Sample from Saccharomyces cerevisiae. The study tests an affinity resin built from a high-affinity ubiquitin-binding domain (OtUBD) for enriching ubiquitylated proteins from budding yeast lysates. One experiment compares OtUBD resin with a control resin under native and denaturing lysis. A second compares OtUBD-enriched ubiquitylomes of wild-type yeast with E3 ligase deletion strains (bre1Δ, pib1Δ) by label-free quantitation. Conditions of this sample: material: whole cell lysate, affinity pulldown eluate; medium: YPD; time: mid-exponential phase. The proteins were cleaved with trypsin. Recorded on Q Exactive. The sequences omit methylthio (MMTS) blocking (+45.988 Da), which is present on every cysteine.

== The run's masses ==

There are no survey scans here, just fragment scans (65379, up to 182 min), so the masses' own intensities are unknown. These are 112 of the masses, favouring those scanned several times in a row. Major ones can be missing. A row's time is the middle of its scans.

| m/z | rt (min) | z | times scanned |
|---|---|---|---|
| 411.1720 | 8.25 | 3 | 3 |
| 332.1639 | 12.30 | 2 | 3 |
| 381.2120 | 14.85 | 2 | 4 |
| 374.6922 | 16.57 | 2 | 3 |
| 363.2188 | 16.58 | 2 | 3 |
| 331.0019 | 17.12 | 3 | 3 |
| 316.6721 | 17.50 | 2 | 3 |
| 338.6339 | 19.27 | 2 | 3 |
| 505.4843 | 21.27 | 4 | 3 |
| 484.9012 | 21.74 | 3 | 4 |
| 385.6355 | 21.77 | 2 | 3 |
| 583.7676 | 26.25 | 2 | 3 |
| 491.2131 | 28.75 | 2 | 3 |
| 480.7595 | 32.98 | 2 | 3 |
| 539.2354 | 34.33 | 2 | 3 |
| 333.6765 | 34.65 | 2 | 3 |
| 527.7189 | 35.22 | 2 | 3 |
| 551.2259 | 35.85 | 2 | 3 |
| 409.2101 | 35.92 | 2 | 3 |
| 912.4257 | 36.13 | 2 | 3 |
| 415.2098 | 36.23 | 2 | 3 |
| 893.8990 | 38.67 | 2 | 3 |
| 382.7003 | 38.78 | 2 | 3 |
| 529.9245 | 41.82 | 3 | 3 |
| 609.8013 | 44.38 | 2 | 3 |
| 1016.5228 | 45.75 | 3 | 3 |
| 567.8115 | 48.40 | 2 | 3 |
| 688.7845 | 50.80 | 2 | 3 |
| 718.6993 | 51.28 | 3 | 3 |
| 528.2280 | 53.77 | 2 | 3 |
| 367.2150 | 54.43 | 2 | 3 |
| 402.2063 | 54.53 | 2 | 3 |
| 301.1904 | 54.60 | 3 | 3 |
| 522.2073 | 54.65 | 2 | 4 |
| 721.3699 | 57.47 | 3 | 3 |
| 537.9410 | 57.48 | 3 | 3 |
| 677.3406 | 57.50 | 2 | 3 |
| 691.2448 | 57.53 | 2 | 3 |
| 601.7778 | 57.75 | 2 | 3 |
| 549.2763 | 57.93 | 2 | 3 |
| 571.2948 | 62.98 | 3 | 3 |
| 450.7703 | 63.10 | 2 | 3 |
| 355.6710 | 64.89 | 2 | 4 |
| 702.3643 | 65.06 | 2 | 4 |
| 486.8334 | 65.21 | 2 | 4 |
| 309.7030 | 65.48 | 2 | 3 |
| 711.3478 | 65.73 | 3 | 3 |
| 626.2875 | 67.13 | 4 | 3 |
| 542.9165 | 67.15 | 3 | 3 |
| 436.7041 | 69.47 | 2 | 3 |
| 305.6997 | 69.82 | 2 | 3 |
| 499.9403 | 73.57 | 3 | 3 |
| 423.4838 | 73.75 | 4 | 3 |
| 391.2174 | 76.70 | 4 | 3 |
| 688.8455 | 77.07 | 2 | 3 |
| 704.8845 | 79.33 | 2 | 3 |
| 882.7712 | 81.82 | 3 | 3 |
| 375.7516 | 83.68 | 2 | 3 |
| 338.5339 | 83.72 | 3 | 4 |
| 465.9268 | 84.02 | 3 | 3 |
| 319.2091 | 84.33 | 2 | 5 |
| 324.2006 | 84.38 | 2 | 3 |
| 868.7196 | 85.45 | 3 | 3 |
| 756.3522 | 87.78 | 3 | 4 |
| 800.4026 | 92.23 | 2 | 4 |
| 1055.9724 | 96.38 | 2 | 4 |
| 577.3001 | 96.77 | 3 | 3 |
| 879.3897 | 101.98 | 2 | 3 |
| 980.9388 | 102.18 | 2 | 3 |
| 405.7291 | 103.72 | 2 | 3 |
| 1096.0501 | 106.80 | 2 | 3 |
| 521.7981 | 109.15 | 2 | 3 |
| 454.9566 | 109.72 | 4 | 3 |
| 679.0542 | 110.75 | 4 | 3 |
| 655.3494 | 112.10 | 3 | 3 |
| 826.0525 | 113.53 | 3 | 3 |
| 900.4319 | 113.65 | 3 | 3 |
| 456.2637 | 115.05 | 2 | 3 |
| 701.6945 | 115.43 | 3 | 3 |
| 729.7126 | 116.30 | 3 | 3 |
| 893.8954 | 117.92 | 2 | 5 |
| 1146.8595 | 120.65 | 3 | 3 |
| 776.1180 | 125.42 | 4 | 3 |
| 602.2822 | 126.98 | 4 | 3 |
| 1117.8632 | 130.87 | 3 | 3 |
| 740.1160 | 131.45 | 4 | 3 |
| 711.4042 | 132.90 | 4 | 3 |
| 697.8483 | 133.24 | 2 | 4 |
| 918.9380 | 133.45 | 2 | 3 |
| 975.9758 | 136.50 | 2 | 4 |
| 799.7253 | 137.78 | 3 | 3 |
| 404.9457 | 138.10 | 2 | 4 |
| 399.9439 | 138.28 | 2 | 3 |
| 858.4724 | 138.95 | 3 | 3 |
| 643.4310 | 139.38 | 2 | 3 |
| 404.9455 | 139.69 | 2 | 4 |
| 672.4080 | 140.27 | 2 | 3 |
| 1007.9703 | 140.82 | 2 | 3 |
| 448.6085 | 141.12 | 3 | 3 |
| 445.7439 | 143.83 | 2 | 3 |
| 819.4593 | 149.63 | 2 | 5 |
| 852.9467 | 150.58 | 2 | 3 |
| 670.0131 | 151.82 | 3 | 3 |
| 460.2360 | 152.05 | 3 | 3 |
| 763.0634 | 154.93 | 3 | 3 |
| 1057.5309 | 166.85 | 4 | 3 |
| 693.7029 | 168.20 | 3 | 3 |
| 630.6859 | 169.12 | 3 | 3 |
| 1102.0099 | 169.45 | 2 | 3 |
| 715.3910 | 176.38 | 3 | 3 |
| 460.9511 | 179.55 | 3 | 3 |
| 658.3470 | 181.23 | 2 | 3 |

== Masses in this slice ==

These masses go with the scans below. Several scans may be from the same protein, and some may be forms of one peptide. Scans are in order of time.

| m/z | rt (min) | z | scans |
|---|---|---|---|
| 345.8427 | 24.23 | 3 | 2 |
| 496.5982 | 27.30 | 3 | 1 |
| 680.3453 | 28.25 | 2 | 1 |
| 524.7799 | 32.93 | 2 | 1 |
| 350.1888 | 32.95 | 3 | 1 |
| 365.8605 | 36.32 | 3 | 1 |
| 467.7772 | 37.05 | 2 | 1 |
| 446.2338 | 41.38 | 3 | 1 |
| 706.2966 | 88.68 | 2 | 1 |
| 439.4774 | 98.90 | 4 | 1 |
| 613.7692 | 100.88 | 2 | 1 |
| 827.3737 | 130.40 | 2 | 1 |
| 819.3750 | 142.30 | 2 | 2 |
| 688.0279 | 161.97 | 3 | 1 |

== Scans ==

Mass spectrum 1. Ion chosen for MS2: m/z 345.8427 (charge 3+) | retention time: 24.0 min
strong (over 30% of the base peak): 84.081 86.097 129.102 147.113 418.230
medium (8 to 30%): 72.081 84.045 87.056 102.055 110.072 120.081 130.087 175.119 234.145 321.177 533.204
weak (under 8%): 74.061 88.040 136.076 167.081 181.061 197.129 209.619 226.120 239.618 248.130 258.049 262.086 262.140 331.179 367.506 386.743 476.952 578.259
What each peak is: 147.11: y1+ +K; 74.06: y1++; 234.15: y2+ +S; 321.18: y3+ +S; 418.23: y4+ +P; 209.62: y4++; 331.18: y6++ +KD; 262.09: b2+ +NM(ox); 129.10: y1-H2O+; 130.09: y1-NH3+; 87.06: a1+; 84.08: imm K-NH3; 86.10: imm L/I; 88.04: imm D
Candidates, best first: {"NM(ox)LKDPSSK": "confident"}
Protein: 2-isopropylmalate synthase (LEU4, P06208)

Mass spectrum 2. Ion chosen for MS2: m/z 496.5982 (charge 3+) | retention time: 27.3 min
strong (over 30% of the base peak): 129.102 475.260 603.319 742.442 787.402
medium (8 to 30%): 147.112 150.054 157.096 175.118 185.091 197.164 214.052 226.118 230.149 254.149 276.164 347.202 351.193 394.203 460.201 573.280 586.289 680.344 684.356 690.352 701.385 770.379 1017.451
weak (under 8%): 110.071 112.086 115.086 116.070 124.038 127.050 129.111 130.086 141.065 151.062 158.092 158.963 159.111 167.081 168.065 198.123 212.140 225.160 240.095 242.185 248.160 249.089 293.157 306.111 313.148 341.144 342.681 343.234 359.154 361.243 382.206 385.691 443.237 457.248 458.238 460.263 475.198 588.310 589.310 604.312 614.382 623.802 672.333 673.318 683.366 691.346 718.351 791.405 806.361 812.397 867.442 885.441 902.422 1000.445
What each peak is: 175.12: y1+ +R; 276.16: y2+ +T; 347.20: y3+ +A; 475.26: y4+ +Q; 603.32: y5+ +Q; 690.35: y6+ +S; 787.40: y7+ +P; 394.20: y7++; 902.42: y8+ +D; 1017.45: y9+ +D; 573.28: y10++ +K; 623.80: y11++ +T; 680.34: y12++ +L; 242.19: b2+ +KL; 343.23: b3+ +T; 701.39: b6+ +KDD; 351.19: b6++; 443.24: b8++ +PS; 158.09: y1-NH3+; 457.25: y4-H2O+; 458.24: y4-NH3+; 586.29: y5-NH3+; 293.16: y5-H2O++; 672.33: y6-H2O+; 673.32: y6-NH3+; 770.38: y7-NH3+; 385.69: y7-NH3++; 225.16: b2-NH3+; 683.37: b6-H2O+; 684.36: b6-NH3+; 342.68: b6-NH3++; 867.44: b8-H2O+; 157.10: internal PS-CO; 167.08: internal PS-H2O; 185.09: internal PS; 212.14: internal TK-H2O; 230.15: internal TK; 313.15: internal PSQ; 359.15: internal KDD; 460.20: internal TKDD; 112.09: imm R-NH3; 129.11: imm R
Candidates, best first: {"KLTKDDPSQQATR": "confident"}
Protein: 2-isopropylmalate synthase (LEU4, P06208) (or a close relative)

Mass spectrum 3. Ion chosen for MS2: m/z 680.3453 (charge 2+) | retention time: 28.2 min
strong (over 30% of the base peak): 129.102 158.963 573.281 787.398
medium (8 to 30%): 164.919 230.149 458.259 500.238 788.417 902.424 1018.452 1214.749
Relative to scan 2, the neutral mass is about 128.10 Da lighter. Recurring here: that scan's y7+ and y8+. Shifted by that mass: scan 2's b6+ to 573.28 (b5+ here).
What each peak is: 787.40: y7+; 902.42: y8+ +D; 458.26: b4+; 573.28: b5+ +D; 230.15: internal TK
Candidates, best first: {"LTKDDPSQQATR": "possible"}
Protein: 2-isopropylmalate synthase (LEU4, P06208) (or a close relative), if the peptide is right

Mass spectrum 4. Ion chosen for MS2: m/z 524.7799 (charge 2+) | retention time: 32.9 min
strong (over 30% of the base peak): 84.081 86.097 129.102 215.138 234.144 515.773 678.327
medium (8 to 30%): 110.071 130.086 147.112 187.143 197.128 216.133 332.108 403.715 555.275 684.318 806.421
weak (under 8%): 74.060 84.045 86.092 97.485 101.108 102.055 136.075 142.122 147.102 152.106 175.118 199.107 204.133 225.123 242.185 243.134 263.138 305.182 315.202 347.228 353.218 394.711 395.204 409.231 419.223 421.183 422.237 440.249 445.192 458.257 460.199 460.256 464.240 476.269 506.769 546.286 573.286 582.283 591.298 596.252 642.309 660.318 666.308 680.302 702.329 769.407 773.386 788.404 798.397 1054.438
What each peak is: 147.11: y1+ +K; 234.14: y2+ +S; 347.23: y3+ +I; 476.27: y4+ +E; 591.30: y5+ +D; 678.33: y6+ +S; 806.42: y7+ +K; 403.72: y7++; 460.26: y8++ +L; 243.13: b2+ +EL; 458.26: b4+ +KS; 573.29: b5+ +D; 702.33: b6+ +E; 129.10: y1-H2O+; 130.09: y1-NH3+; 216.13: y2-H2O+; 660.32: y6-H2O+; 394.71: y7-H2O++; 395.20: y7-NH3++; 225.12: b2-H2O+; 353.22: b3-H2O+; 440.25: b4-H2O+; 555.28: b5-H2O+; 684.32: b6-H2O+; 102.06: a1+; 215.14: a2+; 515.77: prec-H2O++; 242.19: internal LK; 332.11: internal SDE; 445.19: internal SDEI; 460.20: internal KSDE; 84.05: imm E-H2O; 84.08: imm K-NH3; 86.10: imm L/I; 101.11: imm K
Candidates, best first: {"ELKSDEISK": "confident"}
Protein: 2-isopropylmalate synthase (LEU4, P06208)

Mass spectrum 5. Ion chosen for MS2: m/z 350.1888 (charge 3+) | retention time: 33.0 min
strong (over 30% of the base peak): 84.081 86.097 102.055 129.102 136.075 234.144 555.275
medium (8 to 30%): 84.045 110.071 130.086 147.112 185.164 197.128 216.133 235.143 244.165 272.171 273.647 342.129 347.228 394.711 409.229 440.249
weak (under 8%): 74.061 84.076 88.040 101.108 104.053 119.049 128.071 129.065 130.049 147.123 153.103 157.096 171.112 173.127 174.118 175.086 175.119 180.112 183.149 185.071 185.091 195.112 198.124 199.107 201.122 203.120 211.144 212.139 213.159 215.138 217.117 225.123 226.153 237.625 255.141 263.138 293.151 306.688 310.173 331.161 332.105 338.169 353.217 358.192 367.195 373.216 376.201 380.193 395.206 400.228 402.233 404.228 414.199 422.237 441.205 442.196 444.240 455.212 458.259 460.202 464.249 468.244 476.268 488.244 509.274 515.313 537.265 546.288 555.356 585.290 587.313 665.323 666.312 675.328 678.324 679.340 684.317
The same neutral mass as scan 4, at another charge and at about the same time. Shared peaks include that scan's b4+, y1+, y2+, y3+, y4+ and y6+.
What each peak is: 147.11: y1+ +K; 74.06: y1++; 234.14: y2+ +S; 347.23: y3+ +I; 174.12: y3++; 476.27: y4+ +E; 678.32: y6+ +SD; 458.26: b4+; 129.10: y1-H2O+; 130.09: y1-NH3+; 216.13: y2-H2O+; 217.12: y2-NH3+; 394.71: y7-H2O++; 395.21: y7-NH3++; 225.12: b2-H2O+; 353.22: b3-H2O+; 440.25: b4-H2O+; 555.28: b5-H2O+; 684.32: b6-H2O+; 102.06: a1+; 215.14: a2+; 173.13: internal IS-CO; 201.12: internal IS; 331.16: internal KSD; 332.11: internal SDE; 444.24: internal LKSD; 460.20: internal KSDE; 84.05: imm E-H2O; 84.08: imm K-NH3; 86.10: imm L/I; 88.04: imm D; 101.11: imm K
Candidates, best first: {"ELKSDEISK": "confident"}
Protein: 2-isopropylmalate synthase (LEU4, P06208)

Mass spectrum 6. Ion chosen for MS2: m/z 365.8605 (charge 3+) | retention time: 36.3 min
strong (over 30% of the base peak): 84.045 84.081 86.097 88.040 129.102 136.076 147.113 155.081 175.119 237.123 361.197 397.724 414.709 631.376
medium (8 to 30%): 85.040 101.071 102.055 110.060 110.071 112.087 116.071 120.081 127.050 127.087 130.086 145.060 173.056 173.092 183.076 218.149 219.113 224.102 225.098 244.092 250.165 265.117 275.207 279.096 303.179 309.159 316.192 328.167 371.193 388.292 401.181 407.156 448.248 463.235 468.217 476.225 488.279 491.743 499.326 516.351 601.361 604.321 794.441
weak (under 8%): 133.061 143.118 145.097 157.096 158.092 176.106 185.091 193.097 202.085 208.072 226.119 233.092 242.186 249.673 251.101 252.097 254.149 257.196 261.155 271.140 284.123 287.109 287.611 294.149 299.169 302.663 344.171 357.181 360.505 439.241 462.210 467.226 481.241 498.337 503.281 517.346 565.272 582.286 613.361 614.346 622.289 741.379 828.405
What each peak is: 147.11: y1+ +K; 275.21: y2+ +K; 388.29: y3+ +I; 516.35: y4+ +Q; 631.38: y5+ +D; 316.19: y5++; 794.44: y6+ +Y; 397.72: y6++; 448.25: y7++ +T; 299.17: y7+++; 129.10: y1-H2O+; 130.09: y1-NH3+; 257.20: y2-H2O+; 498.34: y4-H2O+; 499.33: y4-NH3+; 250.17: y4-NH3++; 613.36: y5-H2O+; 614.35: y5-NH3+; 439.24: y7-H2O++; 183.08: b2-H2O+; 284.12: b3-H2O+; 102.06: a1+; 173.09: a2+; 407.16: internal YDQ; 84.05: imm E-H2O; 84.08: imm K-NH3; 86.10: imm L/I; 88.04: imm D; 101.07: imm Q; 136.08: imm Y
Candidates, best first: {"EATYDQIKK": "confident"}
Protein: Glyceraldehyde-3-phosphate dehydrogenase 1 (TDH1, P00360)

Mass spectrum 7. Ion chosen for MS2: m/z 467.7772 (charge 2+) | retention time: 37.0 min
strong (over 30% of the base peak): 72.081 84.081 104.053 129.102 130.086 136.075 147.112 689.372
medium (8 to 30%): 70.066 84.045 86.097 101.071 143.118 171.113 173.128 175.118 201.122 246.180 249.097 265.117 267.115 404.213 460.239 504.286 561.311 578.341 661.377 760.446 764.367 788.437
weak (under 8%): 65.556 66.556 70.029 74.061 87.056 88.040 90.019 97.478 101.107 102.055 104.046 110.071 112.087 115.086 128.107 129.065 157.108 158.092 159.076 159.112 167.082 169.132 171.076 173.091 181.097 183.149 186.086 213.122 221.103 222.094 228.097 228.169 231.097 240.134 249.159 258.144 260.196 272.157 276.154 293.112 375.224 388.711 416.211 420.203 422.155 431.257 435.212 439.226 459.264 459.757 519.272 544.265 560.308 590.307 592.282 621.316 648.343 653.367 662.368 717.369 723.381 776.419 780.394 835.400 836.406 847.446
What each peak is: 147.11: y1+ +K; 246.18: y2+ +V; 431.26: y4+ +GQ; 504.29: b4+; 561.31: b5+ +G; 689.37: b6+ +Q; 788.44: b7+ +V; 129.10: y1-H2O+; 130.09: y1-NH3+; 228.17: y2-H2O+; 258.14: y5-NH3++; 272.16: b5-H2O++; 661.38: a6+; 760.45: a7+; 459.26: prec-NH3++; 72.08: imm V; 74.06: imm T; 84.05: imm Q-NH3; 84.08: imm K-NH3; 101.07: imm Q; 101.11: imm K; 112.09: imm R-NH3
Candidates, best first: {"RVFTGQVK": "probable"}
Protein: 2-isopropylmalate synthase (LEU4, P06208)

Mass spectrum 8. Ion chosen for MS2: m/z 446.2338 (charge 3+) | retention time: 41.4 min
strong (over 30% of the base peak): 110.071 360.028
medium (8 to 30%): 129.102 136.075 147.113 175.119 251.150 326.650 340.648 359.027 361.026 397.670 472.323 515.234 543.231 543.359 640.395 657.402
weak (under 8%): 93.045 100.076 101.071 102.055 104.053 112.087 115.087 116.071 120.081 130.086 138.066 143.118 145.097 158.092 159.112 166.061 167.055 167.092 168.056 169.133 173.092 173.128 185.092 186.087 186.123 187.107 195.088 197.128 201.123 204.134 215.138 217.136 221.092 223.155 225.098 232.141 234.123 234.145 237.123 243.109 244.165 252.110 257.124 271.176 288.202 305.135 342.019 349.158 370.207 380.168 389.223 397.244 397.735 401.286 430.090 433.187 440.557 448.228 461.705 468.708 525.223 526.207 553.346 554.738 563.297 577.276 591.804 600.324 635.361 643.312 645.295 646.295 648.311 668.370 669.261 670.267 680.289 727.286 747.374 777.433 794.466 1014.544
What each peak is: 175.12: y1+ +R; 288.20: y2+ +L; 401.29: y3+ +I; 472.32: y4+ +A; 543.36: y5+ +A; 657.40: y6+ +N; 794.47: y7+ +H; 397.74: y7++; 1014.54: y9+ +GY; 195.09: b2+ +HG; 380.17: b4+ +QG; 543.23: b5+ +Y; 680.29: b6+ +H; 340.65: b6++; 397.67: b7++ +N; 433.19: b8++ +A; 468.71: b9++ +A; 158.09: y1-NH3+; 271.18: y2-NH3+; 777.43: y7-NH3+; 389.22: y7-NH3++; 563.30: y10-NH3++; 591.80: y11-NH3++; 305.14: b3-H2O+; 525.22: b5-H2O+; 526.21: b5-NH3+; 167.09: a2+; 515.23: a5+; 440.56: prec-NH3+++; 186.09: internal GQ; 221.09: internal GY; 243.11: internal GQG; 252.11: internal HN; 257.12: internal NAA; 370.21: internal NAAI; 101.07: imm Q; 110.07: imm H; 112.09: imm R-NH3; 136.08: imm Y
Candidates, best first: {"HGQGYHNAAILR": "confident"}
Protein: Probable phosphoglycerate mutase PMU1 (PMU1, P36069)

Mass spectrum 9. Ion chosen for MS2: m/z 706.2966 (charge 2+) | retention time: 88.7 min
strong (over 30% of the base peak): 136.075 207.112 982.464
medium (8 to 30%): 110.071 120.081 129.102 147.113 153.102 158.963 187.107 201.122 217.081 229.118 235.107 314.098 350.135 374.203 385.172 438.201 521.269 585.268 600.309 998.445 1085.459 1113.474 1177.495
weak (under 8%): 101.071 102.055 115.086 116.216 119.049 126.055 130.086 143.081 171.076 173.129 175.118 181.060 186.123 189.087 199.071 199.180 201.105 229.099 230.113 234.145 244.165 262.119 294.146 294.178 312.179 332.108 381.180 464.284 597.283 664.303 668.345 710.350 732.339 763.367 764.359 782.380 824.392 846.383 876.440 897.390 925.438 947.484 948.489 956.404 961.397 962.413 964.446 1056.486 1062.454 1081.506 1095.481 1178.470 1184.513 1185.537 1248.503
What each peak is: 147.11: y1+ +K; 294.15: y2+ +M(ox); 381.18: y3+ +S; 438.20: y4+ +G; 585.27: y5+ +F; 732.34: y6+ +F; 846.38: y7+ +N; 961.40: y8+ +D; 1062.45: y9+ +T; 1177.50: y10+ +D; 1248.50: y11+ +A; 235.11: b2+ +YA; 350.14: b3+ +D; 129.10: y1-H2O+; 130.09: y1-NH3+; 374.20: y4-CH4SO+; 521.27: y5-CH4SO+; 782.38: y7-CH4SO+; 1184.51: y11-CH4SO+; 207.11: a2+; 189.09: internal DT-CO; 199.07: internal DT-H2O; 217.08: internal DT; 262.12: internal NF; 314.10: internal DTD-H2O; 332.11: internal DTD; 120.08: imm F; 136.08: imm Y
Candidates, best first: {"YADTDNFFGSM(ox)K": "confident"}
Protein: Protein SSH4 (SSH4, P32343)

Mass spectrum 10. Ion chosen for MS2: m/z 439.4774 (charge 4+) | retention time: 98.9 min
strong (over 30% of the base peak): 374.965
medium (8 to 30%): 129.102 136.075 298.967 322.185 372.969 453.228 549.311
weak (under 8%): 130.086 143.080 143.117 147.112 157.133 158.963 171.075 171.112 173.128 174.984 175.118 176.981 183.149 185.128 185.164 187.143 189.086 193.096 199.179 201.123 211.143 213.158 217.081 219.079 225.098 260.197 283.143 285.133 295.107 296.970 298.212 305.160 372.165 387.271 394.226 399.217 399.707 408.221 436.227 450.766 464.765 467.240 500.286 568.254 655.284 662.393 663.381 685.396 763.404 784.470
What each peak is: 175.12: y1+ +R; 322.19: y2+ +F; 453.23: y3+ +M; 568.25: y4+ +D; 655.28: y5+ +S; 408.22: b7++; 464.77: b8++ +L; 500.29: b9++ +A; 305.16: y2-NH3+; 399.22: b7-H2O++; 399.71: b7-NH3++; 136.08: imm Y
Candidates, best first: {"KATIHTYLATSDMFR": "confident"}
Protein: 2-isopropylmalate synthase (LEU4, P06208)

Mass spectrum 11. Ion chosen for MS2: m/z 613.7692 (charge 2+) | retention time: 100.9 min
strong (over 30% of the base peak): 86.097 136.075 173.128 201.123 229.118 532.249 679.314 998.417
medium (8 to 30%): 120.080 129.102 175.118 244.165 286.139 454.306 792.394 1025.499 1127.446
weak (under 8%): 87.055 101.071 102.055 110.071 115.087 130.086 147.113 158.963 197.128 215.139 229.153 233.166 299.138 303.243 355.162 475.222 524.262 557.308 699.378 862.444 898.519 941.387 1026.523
What each peak is: 175.12: y1+ +R; 475.22: y4+ +NGE; 532.25: y5+ +G; 679.31: y6+ +F; 792.39: y7+ +L; 941.39: y8+ +C; 998.42: y9+ +G; 1127.45: y10+ +E; 229.12: b2+ +VE; 286.14: b3+ +G; 201.12: a2+; 86.10: imm L/I; 87.06: imm N; 102.06: imm E; 120.08: imm F
Candidates, best first: {"VEGCLFGNGER": "confident"}
Protein: 2-isopropylmalate synthase (LEU4, P06208) (or a close relative)

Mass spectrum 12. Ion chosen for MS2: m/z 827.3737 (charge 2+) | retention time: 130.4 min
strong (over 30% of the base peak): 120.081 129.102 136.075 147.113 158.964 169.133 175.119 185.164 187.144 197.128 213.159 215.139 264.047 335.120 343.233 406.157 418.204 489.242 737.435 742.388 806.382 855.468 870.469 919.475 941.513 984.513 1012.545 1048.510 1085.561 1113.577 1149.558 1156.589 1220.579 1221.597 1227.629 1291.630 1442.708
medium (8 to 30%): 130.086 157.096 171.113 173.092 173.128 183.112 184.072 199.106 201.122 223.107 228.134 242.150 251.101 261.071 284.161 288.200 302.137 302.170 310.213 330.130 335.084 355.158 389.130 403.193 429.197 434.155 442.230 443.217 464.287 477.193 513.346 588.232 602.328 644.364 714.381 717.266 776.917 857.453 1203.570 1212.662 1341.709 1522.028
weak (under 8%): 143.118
What each peak is: 175.12: y1+ +R; 418.20: y4+ +GAD; 489.24: y5+ +A; 602.33: y6+ +L; 806.38: y8+ +GM(ox); 919.48: y9+ +L; 1048.51: y10+ +E; 1149.56: y11+ +T; 1291.63: y13+ +AA; 264.05: b3+ +GCG; 434.16: b5+ +VA; 742.39: y8-CH4SO+; 855.47: y9-CH4SO+; 984.51: y10-CH4SO+; 1085.56: y11-CH4SO+; 1156.59: y12-CH4SO+; 1203.57: y12-NH3+; 1227.63: y13-CH4SO+; 588.23: b7-H2O+; 717.27: b8-H2O+; 406.16: a5+; 228.13: internal GVA; 242.15: internal VAA; 302.14: internal ATE
Candidates, best first: {"GCGVAATELGM(ox)LAGADR": "confident"}
Protein: 2-isopropylmalate synthase (LEU4, P06208) (or a close relative)

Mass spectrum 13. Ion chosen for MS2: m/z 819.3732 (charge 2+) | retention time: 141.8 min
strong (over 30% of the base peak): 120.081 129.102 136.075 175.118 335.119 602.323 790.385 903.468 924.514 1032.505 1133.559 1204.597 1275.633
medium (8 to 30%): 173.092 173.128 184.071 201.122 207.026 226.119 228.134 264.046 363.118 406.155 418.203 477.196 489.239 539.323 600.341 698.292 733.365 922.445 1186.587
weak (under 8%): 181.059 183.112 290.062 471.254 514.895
Compared with scan 12, this peptide measures about 16.00 Da lighter. Shared peaks include that scan's b3+, y1+, y4+, y5+ and y6+. Moved by the same mass: scan 12's y8+ to 790.39, y9+ to 903.47, y10+ to 1032.51, y11+ to 1133.56, y13+ to 1275.63.
What each peak is: 175.12: y1+ +R; 418.20: y4+ +GAD; 489.24: y5+ +A; 602.32: y6+ +L; 733.37: y7+ +M; 790.39: y8+ +G; 903.47: y9+ +L; 1032.51: y10+ +E; 1133.56: y11+ +T; 1204.60: y12+ +A; 1275.63: y13+ +A; 207.03: b2+ +GC; 264.05: b3+ +G; 363.12: b4+ +V; 1186.59: y12-H2O+; 335.12: a4+; 173.09: internal AT; 228.13: internal GVA
Candidates, best first: {"GCGVAATELGMLAGADR": "confident"}
Protein: 2-isopropylmalate synthase (LEU4, P06208) (or a close relative)

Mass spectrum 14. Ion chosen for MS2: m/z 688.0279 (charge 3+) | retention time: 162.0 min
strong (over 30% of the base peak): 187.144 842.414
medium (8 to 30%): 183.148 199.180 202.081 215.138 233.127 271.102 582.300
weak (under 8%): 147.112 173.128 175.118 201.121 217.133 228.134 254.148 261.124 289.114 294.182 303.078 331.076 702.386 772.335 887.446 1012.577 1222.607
What each peak is: 175.12: y1+ +R; 582.30: y4+ +PYF; 842.41: y6+ +PY; 202.08: b2+ +SN; 289.11: b3+ +S; 271.10: b3-H2O+; 173.13: internal SI-CO; 187.14: internal LT-CO; 201.12: internal SI; 215.14: internal LT; 233.13: internal PY-CO; 261.12: internal PY
Candidates, best first: {"SNSIFSIGLTTVPYPYFR": "probable"}
Protein: Protein SSH4 (SSH4, P32343)

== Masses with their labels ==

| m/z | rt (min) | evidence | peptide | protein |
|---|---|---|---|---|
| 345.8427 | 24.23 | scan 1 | NM(ox)LKDPSSK | LEU4 |
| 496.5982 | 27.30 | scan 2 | KLTKDDPSQQATR | LEU4 (or a close relative) |
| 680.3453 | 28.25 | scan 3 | LTKDDPSQQATR (uncertain) | LEU4 (or a close relative), if the peptide is right |
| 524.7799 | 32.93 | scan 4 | ELKSDEISK | LEU4 |
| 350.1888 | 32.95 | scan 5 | ELKSDEISK | LEU4 |
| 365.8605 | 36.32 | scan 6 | EATYDQIKK | TDH1 |
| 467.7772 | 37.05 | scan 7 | RVFTGQVK | LEU4 |
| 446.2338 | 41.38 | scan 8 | HGQGYHNAAILR | PMU1 |
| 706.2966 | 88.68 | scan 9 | YADTDNFFGSM(ox)K | SSH4 |
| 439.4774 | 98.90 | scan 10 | KATIHTYLATSDMFR | LEU4 |
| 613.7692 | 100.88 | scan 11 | VEGCLFGNGER | LEU4 (or a close relative) |
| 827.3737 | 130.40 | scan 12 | GCGVAATELGM(ox)LAGADR | LEU4 (or a close relative) |
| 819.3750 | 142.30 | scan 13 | GCGVAATELGMLAGADR | LEU4 (or a close relative) |
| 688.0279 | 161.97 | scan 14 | SNSIFSIGLTTVPYPYFR | SSH4 |

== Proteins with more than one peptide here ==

- Scans 1, 2, 4, 5, 7, 10, 11, 12 and 13: 7 peptides of 2-isopropylmalate synthase (LEU4, P06208). These scans cover residues 30-38, 150-164, 188-200, 281-308, 456-464 and 495-502 of its 619 residues. 3 of the peptides could also come from a close relative. Scan 3 may belong here too.
- Scans 9 and 14: 2 peptides of Protein SSH4 (SSH4, P32343). These scans cover residues 244-261 and 450-461 of its 579 residues.